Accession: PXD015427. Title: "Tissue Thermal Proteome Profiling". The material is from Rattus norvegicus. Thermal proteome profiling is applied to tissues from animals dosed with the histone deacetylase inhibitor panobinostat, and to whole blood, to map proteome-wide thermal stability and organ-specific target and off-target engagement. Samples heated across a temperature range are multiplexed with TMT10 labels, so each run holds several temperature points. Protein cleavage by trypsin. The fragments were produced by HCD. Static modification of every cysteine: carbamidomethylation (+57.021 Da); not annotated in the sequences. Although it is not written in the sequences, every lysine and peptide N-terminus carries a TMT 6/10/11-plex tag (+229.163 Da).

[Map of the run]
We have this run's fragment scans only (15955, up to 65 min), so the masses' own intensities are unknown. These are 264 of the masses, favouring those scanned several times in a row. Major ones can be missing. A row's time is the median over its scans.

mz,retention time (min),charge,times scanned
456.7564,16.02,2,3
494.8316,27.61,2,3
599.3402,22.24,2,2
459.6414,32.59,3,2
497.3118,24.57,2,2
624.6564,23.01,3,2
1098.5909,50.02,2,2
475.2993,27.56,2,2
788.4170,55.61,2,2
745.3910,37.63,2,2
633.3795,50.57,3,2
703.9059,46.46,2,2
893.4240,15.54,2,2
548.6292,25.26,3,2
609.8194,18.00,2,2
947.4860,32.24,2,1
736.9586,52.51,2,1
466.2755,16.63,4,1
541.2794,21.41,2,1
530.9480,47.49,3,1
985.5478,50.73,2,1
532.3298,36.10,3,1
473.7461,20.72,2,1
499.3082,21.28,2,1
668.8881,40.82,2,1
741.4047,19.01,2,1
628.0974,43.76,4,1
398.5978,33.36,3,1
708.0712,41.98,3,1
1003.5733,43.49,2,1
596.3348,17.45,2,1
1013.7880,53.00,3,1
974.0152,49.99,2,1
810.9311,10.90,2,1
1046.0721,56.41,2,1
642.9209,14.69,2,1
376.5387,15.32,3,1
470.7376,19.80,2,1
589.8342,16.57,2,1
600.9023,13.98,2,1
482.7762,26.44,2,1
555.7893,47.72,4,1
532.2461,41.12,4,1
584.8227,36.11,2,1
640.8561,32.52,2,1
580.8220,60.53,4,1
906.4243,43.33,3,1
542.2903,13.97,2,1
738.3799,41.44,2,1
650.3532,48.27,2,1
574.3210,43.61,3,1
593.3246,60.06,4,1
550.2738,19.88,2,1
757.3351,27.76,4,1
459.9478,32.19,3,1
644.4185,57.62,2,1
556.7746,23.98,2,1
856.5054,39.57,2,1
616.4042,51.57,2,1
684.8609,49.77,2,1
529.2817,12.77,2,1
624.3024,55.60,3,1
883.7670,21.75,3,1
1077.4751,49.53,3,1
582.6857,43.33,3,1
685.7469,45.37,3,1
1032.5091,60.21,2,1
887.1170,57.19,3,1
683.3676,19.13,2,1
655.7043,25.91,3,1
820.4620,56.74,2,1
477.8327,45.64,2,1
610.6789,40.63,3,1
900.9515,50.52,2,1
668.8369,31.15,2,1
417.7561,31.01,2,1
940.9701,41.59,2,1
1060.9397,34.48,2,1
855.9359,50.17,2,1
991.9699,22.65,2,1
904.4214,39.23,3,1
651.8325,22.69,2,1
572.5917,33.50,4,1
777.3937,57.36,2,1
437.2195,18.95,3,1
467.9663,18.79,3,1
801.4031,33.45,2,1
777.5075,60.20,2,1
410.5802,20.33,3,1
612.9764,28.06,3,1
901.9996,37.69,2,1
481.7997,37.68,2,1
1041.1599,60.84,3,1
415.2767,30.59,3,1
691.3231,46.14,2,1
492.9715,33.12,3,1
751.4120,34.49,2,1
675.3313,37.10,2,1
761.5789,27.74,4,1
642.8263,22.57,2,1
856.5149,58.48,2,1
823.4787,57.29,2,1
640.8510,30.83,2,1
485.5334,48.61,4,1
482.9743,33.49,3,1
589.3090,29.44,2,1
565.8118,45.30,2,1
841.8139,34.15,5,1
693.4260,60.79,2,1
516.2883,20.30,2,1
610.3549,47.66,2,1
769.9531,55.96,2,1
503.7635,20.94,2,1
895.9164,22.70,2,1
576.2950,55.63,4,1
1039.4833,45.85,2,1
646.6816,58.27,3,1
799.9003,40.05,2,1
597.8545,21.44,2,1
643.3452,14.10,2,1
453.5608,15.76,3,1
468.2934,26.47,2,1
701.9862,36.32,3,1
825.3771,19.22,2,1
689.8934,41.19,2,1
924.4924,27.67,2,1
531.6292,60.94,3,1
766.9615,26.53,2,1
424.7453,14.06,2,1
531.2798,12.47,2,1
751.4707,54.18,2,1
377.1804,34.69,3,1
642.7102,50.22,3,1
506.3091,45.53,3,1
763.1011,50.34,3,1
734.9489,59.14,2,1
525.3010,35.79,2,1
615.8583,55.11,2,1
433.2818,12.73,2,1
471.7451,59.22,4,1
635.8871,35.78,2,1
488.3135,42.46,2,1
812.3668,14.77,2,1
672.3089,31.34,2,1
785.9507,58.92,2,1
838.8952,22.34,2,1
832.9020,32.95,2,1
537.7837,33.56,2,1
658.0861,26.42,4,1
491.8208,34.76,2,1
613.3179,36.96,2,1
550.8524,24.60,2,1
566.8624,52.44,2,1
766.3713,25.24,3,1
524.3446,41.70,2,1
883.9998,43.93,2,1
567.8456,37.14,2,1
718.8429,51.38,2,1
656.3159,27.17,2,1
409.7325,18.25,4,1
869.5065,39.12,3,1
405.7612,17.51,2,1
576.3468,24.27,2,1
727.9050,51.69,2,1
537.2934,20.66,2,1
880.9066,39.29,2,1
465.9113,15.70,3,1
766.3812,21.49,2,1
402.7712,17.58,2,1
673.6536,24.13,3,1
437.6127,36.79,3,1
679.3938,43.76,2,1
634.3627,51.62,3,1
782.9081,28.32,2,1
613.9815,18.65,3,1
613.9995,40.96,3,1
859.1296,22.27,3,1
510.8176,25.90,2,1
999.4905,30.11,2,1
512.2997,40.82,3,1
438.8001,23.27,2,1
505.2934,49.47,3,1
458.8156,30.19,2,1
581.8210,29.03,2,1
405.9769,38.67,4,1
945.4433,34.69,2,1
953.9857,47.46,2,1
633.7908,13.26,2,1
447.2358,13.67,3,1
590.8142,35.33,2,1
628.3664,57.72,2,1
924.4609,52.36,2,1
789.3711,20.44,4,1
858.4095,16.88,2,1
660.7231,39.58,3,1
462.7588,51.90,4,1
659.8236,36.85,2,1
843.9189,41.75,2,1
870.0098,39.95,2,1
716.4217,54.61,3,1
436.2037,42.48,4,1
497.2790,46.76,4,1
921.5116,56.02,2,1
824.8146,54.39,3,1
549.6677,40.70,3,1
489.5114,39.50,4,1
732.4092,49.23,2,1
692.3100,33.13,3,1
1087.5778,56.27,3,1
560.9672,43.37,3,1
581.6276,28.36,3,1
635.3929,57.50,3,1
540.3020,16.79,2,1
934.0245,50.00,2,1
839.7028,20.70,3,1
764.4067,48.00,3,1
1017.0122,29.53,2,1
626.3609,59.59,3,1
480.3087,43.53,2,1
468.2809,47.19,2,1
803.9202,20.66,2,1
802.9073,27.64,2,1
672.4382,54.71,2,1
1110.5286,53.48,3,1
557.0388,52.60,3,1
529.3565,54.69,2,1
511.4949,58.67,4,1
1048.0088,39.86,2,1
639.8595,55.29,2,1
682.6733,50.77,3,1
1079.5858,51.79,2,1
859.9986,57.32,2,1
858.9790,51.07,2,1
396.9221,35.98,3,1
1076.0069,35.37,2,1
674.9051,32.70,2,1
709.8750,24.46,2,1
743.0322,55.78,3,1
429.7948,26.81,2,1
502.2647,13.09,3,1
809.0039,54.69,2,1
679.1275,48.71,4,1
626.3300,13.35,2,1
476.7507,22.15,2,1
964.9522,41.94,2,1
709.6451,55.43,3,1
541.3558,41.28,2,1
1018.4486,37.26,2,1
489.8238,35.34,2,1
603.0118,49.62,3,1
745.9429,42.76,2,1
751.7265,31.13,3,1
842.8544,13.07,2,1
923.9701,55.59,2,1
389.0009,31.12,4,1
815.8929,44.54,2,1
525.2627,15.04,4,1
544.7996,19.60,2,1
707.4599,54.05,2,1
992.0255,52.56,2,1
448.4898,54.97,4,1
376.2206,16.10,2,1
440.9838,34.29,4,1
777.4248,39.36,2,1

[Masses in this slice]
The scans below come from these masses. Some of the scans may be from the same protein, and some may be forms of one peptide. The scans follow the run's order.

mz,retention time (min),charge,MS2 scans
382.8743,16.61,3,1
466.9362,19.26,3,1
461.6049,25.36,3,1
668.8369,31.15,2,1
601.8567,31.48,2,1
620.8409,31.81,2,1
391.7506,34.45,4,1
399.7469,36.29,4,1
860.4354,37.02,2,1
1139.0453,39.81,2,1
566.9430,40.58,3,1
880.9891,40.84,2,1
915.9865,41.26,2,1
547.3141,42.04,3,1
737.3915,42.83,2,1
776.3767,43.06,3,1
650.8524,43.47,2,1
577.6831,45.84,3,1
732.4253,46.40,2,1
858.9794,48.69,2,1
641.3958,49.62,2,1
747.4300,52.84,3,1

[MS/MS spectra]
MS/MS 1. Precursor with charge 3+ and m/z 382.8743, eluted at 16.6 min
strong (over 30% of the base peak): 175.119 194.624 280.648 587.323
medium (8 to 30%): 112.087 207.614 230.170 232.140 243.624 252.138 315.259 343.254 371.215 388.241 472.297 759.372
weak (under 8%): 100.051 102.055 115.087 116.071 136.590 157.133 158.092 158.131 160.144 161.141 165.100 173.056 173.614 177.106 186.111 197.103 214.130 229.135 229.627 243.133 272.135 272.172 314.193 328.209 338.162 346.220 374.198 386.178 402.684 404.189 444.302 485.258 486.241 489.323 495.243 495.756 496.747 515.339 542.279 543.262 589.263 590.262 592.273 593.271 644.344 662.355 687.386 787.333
Hits:
  IEDGN(deam)GRR - secure, 99%
Ions assigned: 102.055 = imm(E), 112.087 = imm(R-NH3), 158.092 = y1-NH3, 173.056 = internal-DG, 175.119 = y1, 186.111 = y3-NH3(2+), 194.624 = y3(2+), 214.130 = internal-GR, 230.170 = tag ion, 243.624 = y4-NH3(2+), 252.138 = y4(2+), 272.135 = y5-NH3(2+), 280.648 = y5(2+), 314.193 = y2-NH3, 315.259 = a1, 338.162 = y6(2+), 343.254 = b1, 371.215 = y3-NH3, 386.178 = internal-GN(deam)GR, 388.241 = y3, 402.684 = y7(2+), 444.302 = a2, 472.297 = b2, 485.258 = y4-H2O, 486.241 = y4-NH3, 543.262 = y5-NH3, 587.323 = b3, 644.344 = b4, 759.372 = b5, 787.333 = y7-NH3

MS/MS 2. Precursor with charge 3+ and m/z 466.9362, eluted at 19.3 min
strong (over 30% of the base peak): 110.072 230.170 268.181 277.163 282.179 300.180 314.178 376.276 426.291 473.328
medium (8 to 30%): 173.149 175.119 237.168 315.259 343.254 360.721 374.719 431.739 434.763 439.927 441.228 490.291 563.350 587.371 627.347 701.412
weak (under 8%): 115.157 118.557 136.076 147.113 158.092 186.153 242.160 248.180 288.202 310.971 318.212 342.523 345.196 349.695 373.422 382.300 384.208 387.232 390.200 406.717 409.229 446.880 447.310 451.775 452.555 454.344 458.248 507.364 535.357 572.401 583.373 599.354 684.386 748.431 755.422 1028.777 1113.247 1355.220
Hits:
  IM(ox)HANNPK - secure, 99%
Ions assigned: 110.072 = imm(H), 230.170 = tag ion, 237.168 = y2(2+), 314.178 = b3(2+), 315.259 = a1, 343.254 = b1, 349.695 = b4(2+), 376.276 = y1, 406.717 = b5(2+), 426.291 = b2-CH4SO, 473.328 = y2, 490.291 = b2, 563.350 = b3-CH4SO, 587.371 = y3, 599.354 = a3, 627.347 = b3, 684.386 = y4-NH3, 701.412 = y4, 748.431 = b5-CH4SO, 755.422 = y5-NH3

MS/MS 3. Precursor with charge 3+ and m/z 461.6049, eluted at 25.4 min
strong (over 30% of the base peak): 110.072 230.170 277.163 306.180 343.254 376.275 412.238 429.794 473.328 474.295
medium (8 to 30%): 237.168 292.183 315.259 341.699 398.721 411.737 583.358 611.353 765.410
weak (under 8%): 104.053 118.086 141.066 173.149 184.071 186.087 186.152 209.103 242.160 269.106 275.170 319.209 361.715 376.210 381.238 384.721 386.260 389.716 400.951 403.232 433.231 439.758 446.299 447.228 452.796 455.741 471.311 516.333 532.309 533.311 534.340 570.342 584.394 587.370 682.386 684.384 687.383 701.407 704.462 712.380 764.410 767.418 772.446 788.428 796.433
Compared with scan 2, this peptide measures about 15.99 Da lighter. The peaks in common include scan 2's b1, y1, y2, y2(2+), y3 and y4. Moved by the same mass, divided by the ion's charge: that scan's b2 to 474.295, b3 to 611.353, b3(2+) to 306.180, b4(2+) to 341.699, b5(2+) to 398.721.
Hits:
  IMHANNPK - secure, 99%
Ions assigned: 104.053 = imm(M), 110.072 = imm(H), 186.087 = internal-AN, 209.103 = internal-HA, 230.170 = tag ion, 237.168 = y2(2+), 269.106 = internal-MH, 306.180 = b3(2+), 315.259 = a1, 341.699 = b4(2+), 343.254 = b1, 376.275 = y1, 389.716 = b5-H2O(2+), 398.721 = b5(2+), 446.299 = a2, 447.228 = b6-NH3(2+), 455.741 = b6(2+), 473.328 = y2, 474.295 = b2, 570.342 = y3-NH3, 583.358 = a3, 587.370 = y3, 611.353 = b3, 682.386 = b4, 684.384 = y4-NH3, 701.407 = y4, 772.446 = y5, 796.433 = b5

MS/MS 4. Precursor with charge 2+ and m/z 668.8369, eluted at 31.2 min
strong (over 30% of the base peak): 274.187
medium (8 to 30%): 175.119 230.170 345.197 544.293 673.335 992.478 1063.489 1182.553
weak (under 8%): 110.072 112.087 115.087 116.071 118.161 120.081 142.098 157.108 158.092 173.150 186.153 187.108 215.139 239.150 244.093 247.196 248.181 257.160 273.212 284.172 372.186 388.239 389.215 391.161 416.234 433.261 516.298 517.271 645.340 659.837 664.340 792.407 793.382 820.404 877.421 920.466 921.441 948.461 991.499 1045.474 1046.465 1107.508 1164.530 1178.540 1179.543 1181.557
Hits:
  DAQEFGADVR - secure, 99%
Ions assigned: 112.087 = imm(R-NH3), 120.081 = imm(F), 157.108 = y1-H2O, 158.092 = y1-NH3, 175.119 = y1, 230.170 = tag ion, 244.093 = internal-GAD, 257.160 = y2-NH3, 274.187 = y2, 345.197 = b1, 372.186 = y3-NH3, 388.239 = a2, 389.215 = y3, 391.161 = internal-FGAD, 416.234 = b2, 516.298 = a3, 517.271 = y5, 544.293 = b3, 645.340 = a4, 659.837 = prec-H2O(2+), 664.340 = y6, 673.335 = b4, 792.407 = a5, 793.382 = y7, 820.404 = b5, 877.421 = b6, 920.466 = a7, 921.441 = y8, 948.461 = b7, 992.478 = y9, 1045.474 = b8-H2O, 1046.465 = b8-NH3, 1063.489 = b8

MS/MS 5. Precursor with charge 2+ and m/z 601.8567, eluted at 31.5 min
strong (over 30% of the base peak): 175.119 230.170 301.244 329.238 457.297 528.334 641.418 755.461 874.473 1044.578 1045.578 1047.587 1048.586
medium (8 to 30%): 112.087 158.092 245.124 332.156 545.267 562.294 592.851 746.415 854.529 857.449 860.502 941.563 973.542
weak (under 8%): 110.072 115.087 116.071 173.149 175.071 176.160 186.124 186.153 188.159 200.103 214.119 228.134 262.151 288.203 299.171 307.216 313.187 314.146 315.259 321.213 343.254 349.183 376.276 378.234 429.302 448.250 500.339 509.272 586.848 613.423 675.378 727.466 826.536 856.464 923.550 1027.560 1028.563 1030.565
Hits:
  VQAINVSSR - secure, 99%
Ions assigned: 112.087 = imm(R-NH3), 158.092 = y1-NH3, 175.071 = internal-SS, 175.119 = y1, 186.124 = internal-NV-CO, 200.103 = internal-QA, 214.119 = internal-NV, 228.134 = internal-IN, 230.170 = tag ion, 245.124 = y2-NH3, 262.151 = y2, 299.171 = internal-AIN, 301.244 = a1, 313.187 = internal-QAI, 329.238 = b1, 332.156 = y3-NH3, 349.183 = y3, 429.302 = a2, 448.250 = y4, 457.297 = b2, 500.339 = a3, 528.334 = b3, 545.267 = y5-NH3, 562.294 = y5, 592.851 = prec-H2O(2+), 613.423 = a4, 641.418 = b4, 675.378 = y6, 727.466 = a5, 746.415 = y7, 755.461 = b5, 826.536 = a6, 854.529 = b6, 856.464 = y8-H2O, 857.449 = y8-NH3, 874.473 = y8, 923.550 = b7-H2O, 941.563 = b7

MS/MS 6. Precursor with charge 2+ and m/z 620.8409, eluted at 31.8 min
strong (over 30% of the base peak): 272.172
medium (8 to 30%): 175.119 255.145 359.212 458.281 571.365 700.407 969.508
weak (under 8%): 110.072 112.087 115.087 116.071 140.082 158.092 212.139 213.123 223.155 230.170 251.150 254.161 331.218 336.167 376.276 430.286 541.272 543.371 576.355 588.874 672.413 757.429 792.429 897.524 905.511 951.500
Hits:
  EVLEGPDPR - secure, 99%
Ions assigned: 112.087 = imm(R-NH3), 158.092 = y1-NH3, 175.119 = y1, 230.170 = tag ion, 254.161 = y2-H2O, 255.145 = y2-NH3, 272.172 = y2, 331.218 = a1, 359.212 = b1, 430.286 = a2, 458.281 = b2, 541.272 = y5, 543.371 = a3, 571.365 = b3, 672.413 = a4, 700.407 = b4, 757.429 = b5, 951.500 = b7-H2O, 969.508 = b7

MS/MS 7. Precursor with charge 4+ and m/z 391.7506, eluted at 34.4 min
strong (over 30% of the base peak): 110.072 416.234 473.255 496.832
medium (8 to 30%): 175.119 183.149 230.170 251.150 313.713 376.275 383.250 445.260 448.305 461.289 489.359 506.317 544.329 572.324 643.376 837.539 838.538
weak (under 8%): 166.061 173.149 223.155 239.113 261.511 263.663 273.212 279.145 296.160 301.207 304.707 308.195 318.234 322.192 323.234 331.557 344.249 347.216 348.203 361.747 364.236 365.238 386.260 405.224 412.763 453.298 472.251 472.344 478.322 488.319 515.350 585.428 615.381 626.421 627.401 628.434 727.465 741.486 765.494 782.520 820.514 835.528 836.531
Hits:
  ADGVPIHLKR - secure, 99%
Ions assigned: 110.072 = imm(H), 175.119 = y1, 223.155 = internal-IH-CO, 230.170 = tag ion, 251.150 = internal-IH, 261.511 = y4(3+), 273.212 = a1, 301.207 = b1, 323.234 = y3(2+), 331.557 = y6(3+), 348.203 = internal-PIH, 364.236 = internal-IHL, 383.250 = y4-NH3(2+), 416.234 = b2, 445.260 = a3, 448.305 = y5(2+), 461.289 = internal-PIHL, 473.255 = b3, 488.319 = y6-NH3(2+), 496.832 = y6(2+), 515.350 = y2-NH3, 544.329 = a4, 572.324 = b4, 628.434 = y3-NH3, 765.494 = y4-NH3, 782.520 = y4

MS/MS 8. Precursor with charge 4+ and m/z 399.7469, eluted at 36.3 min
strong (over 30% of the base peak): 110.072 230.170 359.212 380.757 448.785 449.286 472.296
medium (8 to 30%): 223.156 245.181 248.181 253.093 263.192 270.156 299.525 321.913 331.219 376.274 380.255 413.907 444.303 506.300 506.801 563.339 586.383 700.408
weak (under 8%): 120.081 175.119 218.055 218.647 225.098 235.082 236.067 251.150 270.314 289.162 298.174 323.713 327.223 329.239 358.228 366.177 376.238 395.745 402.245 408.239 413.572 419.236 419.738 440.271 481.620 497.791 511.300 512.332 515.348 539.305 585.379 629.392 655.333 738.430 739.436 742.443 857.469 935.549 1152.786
Hits:
  EILDHLNRK - secure, 99%
Ions assigned: 110.072 = imm(H), 223.156 = internal-HL-CO, 225.098 = internal-DH-CO, 230.170 = tag ion, 251.150 = internal-HL, 253.093 = internal-DH, 299.525 = y5(3+), 323.713 = y3(2+), 331.219 = a1, 359.212 = b1, 366.177 = internal-LDH, 376.274 = y1, 380.255 = y4(2+), 419.236 = b5(2+), 440.271 = y5-NH3(2+), 444.303 = a2, 448.785 = y5(2+), 472.296 = b2, 506.300 = y6(2+), 515.348 = y2-NH3, 585.379 = b3, 629.392 = y3-NH3, 700.408 = b4

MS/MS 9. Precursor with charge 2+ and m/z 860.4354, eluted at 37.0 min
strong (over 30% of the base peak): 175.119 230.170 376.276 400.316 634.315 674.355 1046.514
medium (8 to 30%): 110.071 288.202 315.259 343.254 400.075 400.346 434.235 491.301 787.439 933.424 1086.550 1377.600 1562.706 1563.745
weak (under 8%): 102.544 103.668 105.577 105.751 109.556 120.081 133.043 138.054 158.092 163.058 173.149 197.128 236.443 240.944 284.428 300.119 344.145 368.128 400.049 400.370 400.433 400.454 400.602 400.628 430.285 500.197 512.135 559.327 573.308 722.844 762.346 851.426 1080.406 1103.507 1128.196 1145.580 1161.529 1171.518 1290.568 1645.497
Hits:
  LSEDLPSDAETSAR - secure, 99%
Ions assigned: 158.092 = y1-NH3, 175.119 = y1, 230.170 = tag ion, 300.119 = internal-PSD, 315.259 = a1, 343.254 = b1, 430.285 = b2, 434.235 = y4, 500.197 = internal-PSDAE, 559.327 = b3, 634.315 = y6, 674.355 = b4, 787.439 = b5, 851.426 = prec-H2O(2+), 933.424 = y9, 1046.514 = y10, 1086.550 = b8, 1161.529 = y11, 1290.568 = y12, 1377.600 = y13

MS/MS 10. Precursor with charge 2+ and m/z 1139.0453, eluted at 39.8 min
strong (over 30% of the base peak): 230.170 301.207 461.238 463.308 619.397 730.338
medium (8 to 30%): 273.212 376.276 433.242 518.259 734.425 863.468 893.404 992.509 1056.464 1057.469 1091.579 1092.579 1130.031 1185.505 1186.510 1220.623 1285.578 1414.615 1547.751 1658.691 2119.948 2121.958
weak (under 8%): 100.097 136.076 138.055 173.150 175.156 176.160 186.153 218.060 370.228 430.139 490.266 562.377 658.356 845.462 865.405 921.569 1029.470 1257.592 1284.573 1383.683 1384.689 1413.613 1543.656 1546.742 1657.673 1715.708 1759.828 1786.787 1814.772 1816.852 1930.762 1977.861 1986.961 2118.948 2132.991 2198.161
Hits:
  ACGPDYYEVEEDGVSK as its M+1 isotope - secure, 99%
Ions assigned: 136.076 = imm(Y), 218.060 = internal-CG, 230.170 = tag ion, 273.212 = a1, 301.207 = b1, 376.276 = y1, 430.139 = internal-CGPD, 433.242 = a2, 461.238 = b2, 463.308 = y2, 490.266 = a3, 518.259 = b3, 562.377 = y3, 619.397 = y4, 730.338 = b5, 734.425 = y5, 845.462 = y6-H2O, 863.468 = y6, 865.405 = a6, 893.404 = b6, 992.509 = y7, 1056.464 = b7, 1057.469 = b7+i, 1091.579 = y8, 1092.579 = y8+i, 1130.031 = prec-NH3(2+), 1185.505 = b8, 1186.510 = b8+i, 1220.623 = y9, 1284.573 = b9, 1285.578 = b9+i, 1383.683 = y10, 1384.689 = y10+i, 1413.613 = b10, 1414.615 = b10+i, 1546.742 = y11, 1547.751 = y11+i, 1657.673 = b12, 1658.691 = b12+i

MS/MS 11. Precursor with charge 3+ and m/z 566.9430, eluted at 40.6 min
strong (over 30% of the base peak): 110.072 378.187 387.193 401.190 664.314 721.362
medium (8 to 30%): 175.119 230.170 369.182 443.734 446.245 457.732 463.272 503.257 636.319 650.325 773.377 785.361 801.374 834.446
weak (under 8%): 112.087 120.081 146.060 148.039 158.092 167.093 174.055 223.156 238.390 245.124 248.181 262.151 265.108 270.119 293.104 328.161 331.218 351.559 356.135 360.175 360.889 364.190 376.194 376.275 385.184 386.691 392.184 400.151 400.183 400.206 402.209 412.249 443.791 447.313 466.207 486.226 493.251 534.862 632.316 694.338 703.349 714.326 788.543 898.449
Hits:
  TDW(diox)HLAFTGM(ox)SR - probable, 90%
Ions assigned: 110.072 = imm(H), 112.087 = imm(R-NH3), 120.081 = imm(F), 158.092 = y1-NH3, 175.119 = y1, 230.170 = tag ion, 245.124 = y2-NH3, 262.151 = y2, 331.218 = b1, 356.135 = internal-W(diox)H, 392.184 = b4-H2O(2+), 401.190 = b4(2+), 402.209 = y4-CH4SO, 446.245 = b2, 457.732 = b5(2+), 466.207 = y4, 493.251 = b6(2+), 503.257 = y5-CH4SO, 636.319 = a3, 650.325 = y6-CH4SO, 664.314 = b3, 714.326 = y6, 721.362 = y7-CH4SO, 773.377 = a4, 785.361 = y7, 801.374 = b4, 834.446 = y8-CH4SO, 898.449 = y8

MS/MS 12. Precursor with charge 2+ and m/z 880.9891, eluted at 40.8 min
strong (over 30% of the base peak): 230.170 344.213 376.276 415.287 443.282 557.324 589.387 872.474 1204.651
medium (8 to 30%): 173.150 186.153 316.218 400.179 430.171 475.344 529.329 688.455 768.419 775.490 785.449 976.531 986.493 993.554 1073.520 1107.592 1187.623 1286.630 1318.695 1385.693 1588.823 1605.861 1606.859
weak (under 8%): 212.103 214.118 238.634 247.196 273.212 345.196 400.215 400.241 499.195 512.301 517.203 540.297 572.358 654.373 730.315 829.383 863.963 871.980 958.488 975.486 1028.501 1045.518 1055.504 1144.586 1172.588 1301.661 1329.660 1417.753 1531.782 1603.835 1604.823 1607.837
Hits:
  NVNPNW(diox)SVNVK - probable, 90%
Ions assigned: 212.103 = internal-NP, 214.118 = internal-VN, 230.170 = tag ion, 316.218 = a1, 344.213 = b1, 376.276 = y1, 415.287 = a2, 430.171 = internal-PNW(diox), 443.282 = b2, 475.344 = y2, 517.203 = internal-PNW(diox)S, 529.329 = a3, 540.297 = b3-NH3, 557.324 = b3, 572.358 = y3-NH3, 589.387 = y3, 654.373 = b4, 688.455 = y4, 730.315 = internal-PNW(diox)SVN, 768.419 = b5, 775.490 = y5, 871.980 = prec-H2O(2+), 872.474 = prec-NH3(2+), 958.488 = a6, 976.531 = y6-NH3, 986.493 = b6, 993.554 = y6, 1055.504 = b7-H2O, 1073.520 = b7, 1107.592 = y7, 1172.588 = b8, 1187.623 = y8-NH3, 1204.651 = y8, 1286.630 = b9, 1301.661 = y9-NH3, 1318.695 = y9, 1385.693 = b10, 1417.753 = y10

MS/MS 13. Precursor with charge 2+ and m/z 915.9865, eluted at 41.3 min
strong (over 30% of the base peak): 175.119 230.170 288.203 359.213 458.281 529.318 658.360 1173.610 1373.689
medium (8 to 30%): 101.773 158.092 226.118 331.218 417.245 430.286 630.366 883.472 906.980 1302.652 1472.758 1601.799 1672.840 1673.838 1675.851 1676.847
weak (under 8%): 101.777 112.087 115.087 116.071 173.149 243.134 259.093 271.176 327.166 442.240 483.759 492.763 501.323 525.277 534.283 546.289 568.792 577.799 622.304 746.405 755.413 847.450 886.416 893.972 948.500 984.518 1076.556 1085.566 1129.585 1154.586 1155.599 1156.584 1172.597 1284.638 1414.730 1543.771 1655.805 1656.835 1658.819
Hits:
  EVAEPQTTSLEELR - secure, 99%
Ions assigned: 112.087 = imm(R-NH3), 158.092 = y1-NH3, 175.119 = y1, 226.118 = internal-PQ, 230.170 = tag ion, 243.134 = internal-LE, 259.093 = internal-EE, 271.176 = y2-NH3, 288.203 = y2, 327.166 = internal-PQT, 331.218 = a1, 359.213 = b1, 417.245 = y3, 430.286 = a2, 458.281 = b2, 501.323 = a3, 529.318 = b3, 546.289 = y4, 630.366 = a4, 658.360 = b4, 746.405 = y6, 755.413 = b5, 847.450 = y7, 883.472 = b6, 906.980 = prec-H2O(2+), 948.500 = y8, 984.518 = b7, 1076.556 = y9, 1085.566 = b8, 1154.586 = b9-H2O, 1155.599 = y10-H2O, 1156.584 = y10-NH3, 1172.597 = b9, 1173.610 = y10, 1284.638 = y11-H2O, 1302.652 = y11, 1373.689 = y12, 1414.730 = b11, 1472.758 = y13, 1543.771 = b12

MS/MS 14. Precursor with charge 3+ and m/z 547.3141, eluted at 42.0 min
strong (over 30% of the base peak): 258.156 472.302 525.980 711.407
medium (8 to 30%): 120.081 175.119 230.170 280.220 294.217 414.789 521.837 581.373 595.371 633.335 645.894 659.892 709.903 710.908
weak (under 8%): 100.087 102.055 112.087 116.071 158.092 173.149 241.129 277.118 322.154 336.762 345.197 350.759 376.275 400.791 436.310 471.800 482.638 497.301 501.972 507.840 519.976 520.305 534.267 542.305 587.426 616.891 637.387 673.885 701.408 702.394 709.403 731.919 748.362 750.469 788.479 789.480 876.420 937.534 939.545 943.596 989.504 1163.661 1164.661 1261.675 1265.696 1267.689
Hits:
  KLQDVFEM(ox)R - secure, 99%
Ions assigned: 102.055 = imm(E), 112.087 = imm(R-NH3), 120.081 = imm(F), 158.092 = y1-NH3, 175.119 = y1, 230.170 = tag ion, 258.156 = y2-CH4SO, 294.217 = b1(2+), 322.154 = y2, 350.759 = b2(2+), 414.789 = b3(2+), 472.302 = b4(2+), 521.837 = b5(2+), 525.980 = prec-CH4SO(3+), 534.267 = y4-CH4SO, 587.426 = b1, 595.371 = b6(2+), 633.335 = y5-CH4SO, 659.892 = b7(2+), 748.362 = y6-CH4SO, 876.420 = y7-CH4SO, 943.596 = b4, 989.504 = y8-CH4SO

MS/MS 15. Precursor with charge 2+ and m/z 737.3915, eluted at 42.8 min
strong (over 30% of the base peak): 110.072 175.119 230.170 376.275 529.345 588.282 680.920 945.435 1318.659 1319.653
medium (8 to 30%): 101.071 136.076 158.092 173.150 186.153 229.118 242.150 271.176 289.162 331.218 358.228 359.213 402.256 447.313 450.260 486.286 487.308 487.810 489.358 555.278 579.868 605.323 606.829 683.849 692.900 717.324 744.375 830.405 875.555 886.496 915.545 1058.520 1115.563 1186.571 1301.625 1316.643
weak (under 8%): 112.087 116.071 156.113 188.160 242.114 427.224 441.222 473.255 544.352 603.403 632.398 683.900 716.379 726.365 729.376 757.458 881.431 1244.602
Hits:
  ENDELDIQLR - secure, 99%
Ions assigned: 101.071 = imm(Q), 112.087 = imm(R-NH3), 158.092 = y1-NH3, 175.119 = y1, 230.170 = tag ion, 271.176 = y2-NH3, 331.218 = a1, 359.213 = b1, 473.255 = b2, 529.345 = y4, 588.282 = b3, 717.324 = b4, 757.458 = y6, 830.405 = b5, 886.496 = y7, 945.435 = b6, 1058.520 = b7, 1115.563 = y9, 1186.571 = b8

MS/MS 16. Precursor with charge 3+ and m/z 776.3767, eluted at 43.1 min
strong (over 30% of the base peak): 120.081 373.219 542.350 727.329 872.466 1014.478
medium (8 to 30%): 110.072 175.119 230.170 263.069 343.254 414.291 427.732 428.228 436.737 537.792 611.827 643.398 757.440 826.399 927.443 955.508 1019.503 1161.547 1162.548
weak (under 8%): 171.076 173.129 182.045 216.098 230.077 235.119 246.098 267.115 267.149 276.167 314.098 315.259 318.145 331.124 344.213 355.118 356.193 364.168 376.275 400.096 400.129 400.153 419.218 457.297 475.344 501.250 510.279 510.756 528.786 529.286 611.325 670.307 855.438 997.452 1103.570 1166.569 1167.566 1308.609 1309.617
Hits:
  LAQTNDM(ox)FFSTVGCHPTR - secure, 99%
Ions assigned: 110.072 = imm(H), 120.081 = imm(F), 175.119 = y1, 216.098 = internal-TN, 230.077 = internal-ND, 230.170 = tag ion, 235.119 = internal-HP, 263.069 = internal-DM(ox), 276.167 = y2, 315.259 = a1, 331.124 = internal-TND, 343.254 = b1, 355.118 = internal-GCH, 356.193 = y3-NH3, 364.168 = y6(2+), 373.219 = y3, 414.291 = b2, 510.279 = y4, 542.350 = b3, 643.398 = b4, 670.307 = y5, 727.329 = y6, 757.440 = b5, 826.399 = y7, 855.438 = b6-NH3, 872.466 = b6, 927.443 = y8, 955.508 = b7-CH4SO, 997.452 = y9-NH3, 1014.478 = y9, 1019.503 = b7, 1161.547 = y10, 1162.548 = y10+i, 1166.569 = b8, 1167.566 = b8+i, 1308.609 = y11, 1309.617 = y11+i

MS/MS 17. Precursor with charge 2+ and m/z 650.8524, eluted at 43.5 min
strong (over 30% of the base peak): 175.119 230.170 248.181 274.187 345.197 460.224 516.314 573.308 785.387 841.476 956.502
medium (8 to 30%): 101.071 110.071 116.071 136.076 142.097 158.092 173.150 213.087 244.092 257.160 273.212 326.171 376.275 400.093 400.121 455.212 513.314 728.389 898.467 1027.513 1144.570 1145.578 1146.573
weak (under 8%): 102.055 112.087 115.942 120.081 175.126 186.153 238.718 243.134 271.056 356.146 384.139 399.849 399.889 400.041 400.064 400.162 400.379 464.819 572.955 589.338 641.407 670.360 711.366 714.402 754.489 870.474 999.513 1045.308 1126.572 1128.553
Hits:
  N(deam)DIPDLEVR - secure, 99%
Ions assigned: 102.055 = imm(E), 112.087 = imm(R-NH3), 158.092 = y1-NH3, 175.119 = y1, 213.087 = internal-PD, 230.170 = tag ion, 243.134 = internal-LE, 257.160 = y2-NH3, 274.187 = y2, 326.171 = internal-DIP, 345.197 = b1, 455.212 = internal-PDLE, 460.224 = b2, 516.314 = y4, 573.308 = b3, 670.360 = b4, 711.366 = y6-NH3, 728.389 = y6, 785.387 = b5, 841.476 = y7, 870.474 = a6, 898.467 = b6, 956.502 = y8, 999.513 = a7, 1027.513 = b7, 1126.572 = b8

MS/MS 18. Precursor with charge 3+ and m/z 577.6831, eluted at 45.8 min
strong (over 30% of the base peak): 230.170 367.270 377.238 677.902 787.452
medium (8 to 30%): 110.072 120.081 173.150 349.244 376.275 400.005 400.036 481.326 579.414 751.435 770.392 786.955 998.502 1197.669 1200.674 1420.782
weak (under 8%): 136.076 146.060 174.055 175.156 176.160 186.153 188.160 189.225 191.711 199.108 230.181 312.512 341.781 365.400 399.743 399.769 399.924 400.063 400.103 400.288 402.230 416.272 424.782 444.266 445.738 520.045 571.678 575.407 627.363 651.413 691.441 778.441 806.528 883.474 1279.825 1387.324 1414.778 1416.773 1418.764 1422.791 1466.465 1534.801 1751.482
Hits: unidentified

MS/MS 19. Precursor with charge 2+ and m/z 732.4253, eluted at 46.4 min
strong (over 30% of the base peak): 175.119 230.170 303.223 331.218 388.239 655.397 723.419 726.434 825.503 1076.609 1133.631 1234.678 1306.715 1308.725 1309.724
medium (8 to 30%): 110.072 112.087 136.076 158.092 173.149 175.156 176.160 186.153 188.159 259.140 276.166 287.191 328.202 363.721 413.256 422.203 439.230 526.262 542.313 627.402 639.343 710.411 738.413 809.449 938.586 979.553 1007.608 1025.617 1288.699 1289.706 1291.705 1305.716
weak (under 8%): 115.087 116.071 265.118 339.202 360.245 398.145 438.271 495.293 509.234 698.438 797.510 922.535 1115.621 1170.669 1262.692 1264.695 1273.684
Hits:
  TGPGLAVISYTR - secure, 99%
Ions assigned: 112.087 = imm(R-NH3), 136.076 = imm(Y), 158.092 = y1-NH3, 175.119 = y1, 230.170 = tag ion, 259.140 = y2-NH3, 265.118 = internal-YT, 276.166 = y2, 303.223 = a1, 331.218 = b1, 339.202 = internal-PGLA, 360.245 = a2, 388.239 = b2, 422.203 = y3-NH3, 438.271 = internal-PGLAV, 439.230 = y3, 509.234 = y4-NH3, 526.262 = y4, 542.313 = b4, 627.402 = a5, 639.343 = y5, 655.397 = b5, 698.438 = a6, 723.419 = prec-H2O(2+), 726.434 = b6, 738.413 = y6, 797.510 = a7, 809.449 = y7, 825.503 = b7, 922.535 = y8, 938.586 = b8, 979.553 = y9, 1007.608 = b9-H2O, 1025.617 = b9, 1076.609 = y10, 1115.621 = y11-H2O, 1133.631 = y11, 1170.669 = b10-H2O

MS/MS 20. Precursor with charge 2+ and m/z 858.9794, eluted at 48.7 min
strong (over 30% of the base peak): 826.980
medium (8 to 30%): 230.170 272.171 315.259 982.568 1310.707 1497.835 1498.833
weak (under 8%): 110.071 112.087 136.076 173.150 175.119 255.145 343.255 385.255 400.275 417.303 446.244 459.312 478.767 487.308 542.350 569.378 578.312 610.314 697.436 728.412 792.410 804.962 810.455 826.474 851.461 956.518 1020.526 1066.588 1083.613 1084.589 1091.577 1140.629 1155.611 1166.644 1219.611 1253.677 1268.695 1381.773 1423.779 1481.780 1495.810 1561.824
Hits:
  IGSM(ox)TGVEQALLPR - secure, 99%
Ions assigned: 112.087 = imm(R-NH3), 175.119 = y1, 230.170 = tag ion, 255.145 = y2-NH3, 272.171 = y2, 315.259 = a1, 343.255 = b1, 385.255 = y3, 400.275 = b2, 459.312 = a3, 487.308 = b3, 569.378 = y5, 697.436 = y6, 728.412 = b6-CH4SO, 792.410 = b6, 826.474 = y7, 826.980 = prec-CH4SO(2+), 956.518 = b8-CH4SO, 982.568 = y9, 1020.526 = b8, 1066.588 = y10-NH3, 1083.613 = y10, 1084.589 = b9-CH4SO, 1166.644 = y11-CH4SO, 1219.611 = b10, 1253.677 = y12-CH4SO, 1310.707 = y13-CH4SO

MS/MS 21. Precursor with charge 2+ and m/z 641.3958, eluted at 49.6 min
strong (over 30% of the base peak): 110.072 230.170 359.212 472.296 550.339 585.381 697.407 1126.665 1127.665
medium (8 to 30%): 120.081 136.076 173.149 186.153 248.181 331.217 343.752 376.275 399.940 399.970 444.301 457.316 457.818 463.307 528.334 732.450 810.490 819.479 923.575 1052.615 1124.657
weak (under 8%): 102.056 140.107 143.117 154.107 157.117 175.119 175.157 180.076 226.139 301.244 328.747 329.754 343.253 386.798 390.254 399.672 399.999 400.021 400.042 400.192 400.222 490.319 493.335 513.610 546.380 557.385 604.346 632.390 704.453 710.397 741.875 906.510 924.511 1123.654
Hits:
  ELLFSSK - secure, 99%
Ions assigned: 102.056 = imm(E), 120.081 = imm(F), 230.170 = tag ion, 331.217 = a1, 359.212 = b1, 376.275 = y1, 444.301 = a2, 463.307 = y2, 472.296 = b2, 550.339 = y3, 557.385 = a3, 585.381 = b3, 632.390 = prec-H2O(2+), 697.407 = y4, 704.453 = a4, 732.450 = b4, 810.490 = y5, 819.479 = b5, 906.510 = b6, 923.575 = y6

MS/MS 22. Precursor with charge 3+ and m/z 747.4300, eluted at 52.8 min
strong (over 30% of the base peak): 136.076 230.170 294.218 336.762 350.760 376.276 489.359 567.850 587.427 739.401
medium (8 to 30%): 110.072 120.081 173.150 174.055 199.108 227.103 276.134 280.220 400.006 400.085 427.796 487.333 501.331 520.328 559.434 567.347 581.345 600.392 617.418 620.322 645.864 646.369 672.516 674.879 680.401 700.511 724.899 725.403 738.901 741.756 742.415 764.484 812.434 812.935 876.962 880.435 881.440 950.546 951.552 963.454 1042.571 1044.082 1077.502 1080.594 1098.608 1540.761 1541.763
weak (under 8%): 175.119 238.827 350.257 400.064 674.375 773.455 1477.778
Hits:
  KIPGFCEGEFQIK - secure, 99%
Ions assigned: 120.081 = imm(F), 230.170 = tag ion, 276.134 = internal-FQ, 294.218 = b1(2+), 350.760 = b2(2+), 376.276 = y1, 427.796 = b4(2+), 489.359 = y2, 501.331 = b5(2+), 559.434 = a1, 581.345 = b6(2+), 587.427 = b1, 600.392 = y3-NH3, 617.418 = y3, 645.864 = b7(2+), 646.369 = b7(2+)+i, 672.516 = a2, 674.375 = b8(2+), 700.511 = b2, 738.901 = b9(2+), 739.401 = b9(2+)+i, 741.756 = prec-NH3(3+), 764.484 = y4, 812.434 = b10(2+), 812.935 = b10(2+)+i, 950.546 = y6, 951.552 = y6+i, 1540.761 = y11, 1541.763 = y11+i

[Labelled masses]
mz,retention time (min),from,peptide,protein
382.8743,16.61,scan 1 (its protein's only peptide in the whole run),IEDGN(deam)GRR,Necap2 (rests on one peptide)
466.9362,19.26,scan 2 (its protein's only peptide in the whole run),IM(ox)HANNPK,Selenoo (rests on one peptide)
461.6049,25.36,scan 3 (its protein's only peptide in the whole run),IMHANNPK,Selenoo (rests on one peptide)
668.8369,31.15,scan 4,DAQEFGADVR,Brd4
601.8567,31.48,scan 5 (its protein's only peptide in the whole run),VQAINVSSR,Efhd2 (rests on one peptide)
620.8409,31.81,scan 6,EVLEGPDPR,Plcb2
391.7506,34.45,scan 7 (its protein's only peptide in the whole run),ADGVPIHLKR,"Cytochrome c oxidase subunit 7A2-like, mitochondrial (A6H9M3) (rests on one peptide)"
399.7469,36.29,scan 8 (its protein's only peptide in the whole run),EILDHLNRK,Phldb2 (rests on one peptide)
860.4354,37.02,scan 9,LSEDLPSDAETSAR,Ahnak2
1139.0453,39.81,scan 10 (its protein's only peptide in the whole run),ACGPDYYEVEEDGVSK as its M+1 isotope,Egfr (rests on one peptide)
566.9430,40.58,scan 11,TDW(diox)HLAFTGM(ox)SR,Prrc1
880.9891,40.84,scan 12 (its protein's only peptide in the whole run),NVNPNW(diox)SVNVK,Dcx (rests on one peptide)
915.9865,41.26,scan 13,EVAEPQTTSLEELR,Plcb2
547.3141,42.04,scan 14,KLQDVFEM(ox)R,Brd4
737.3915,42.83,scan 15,ENDELDIQLR,Diaph2
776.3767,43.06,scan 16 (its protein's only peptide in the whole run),LAQTNDM(ox)FFSTVGCHPTR,Tatdn1 (rests on one peptide)
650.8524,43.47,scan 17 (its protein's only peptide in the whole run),N(deam)DIPDLEVR,Ifit1 (rests on one peptide)
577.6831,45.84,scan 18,not assigned,-
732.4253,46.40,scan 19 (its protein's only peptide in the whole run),TGPGLAVISYTR,Cd177 (rests on one peptide)
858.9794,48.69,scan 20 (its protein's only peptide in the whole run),IGSM(ox)TGVEQALLPR,Slc4a2 (rests on one peptide)
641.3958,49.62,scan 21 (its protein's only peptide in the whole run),ELLFSSK,Akap11 (rests on one peptide)
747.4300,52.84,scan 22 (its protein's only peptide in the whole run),KIPGFCEGEFQIK,Serinc3 (rests on one peptide)

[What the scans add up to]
- Scans 4 and 14: 2 peptides of Bromodomain containing 4 (Brd4, D3ZGX8). These scans cover residues 664-673 and 695-703 of its 1619 residues.
- Scans 6 and 13: 2 peptides of 1-phosphatidylinositol 4,5-bisphosphate phosphodiesterase beta-2 (Plcb2, O89040). These scans cover residues 883-896 and 969-977 of its 1183 residues.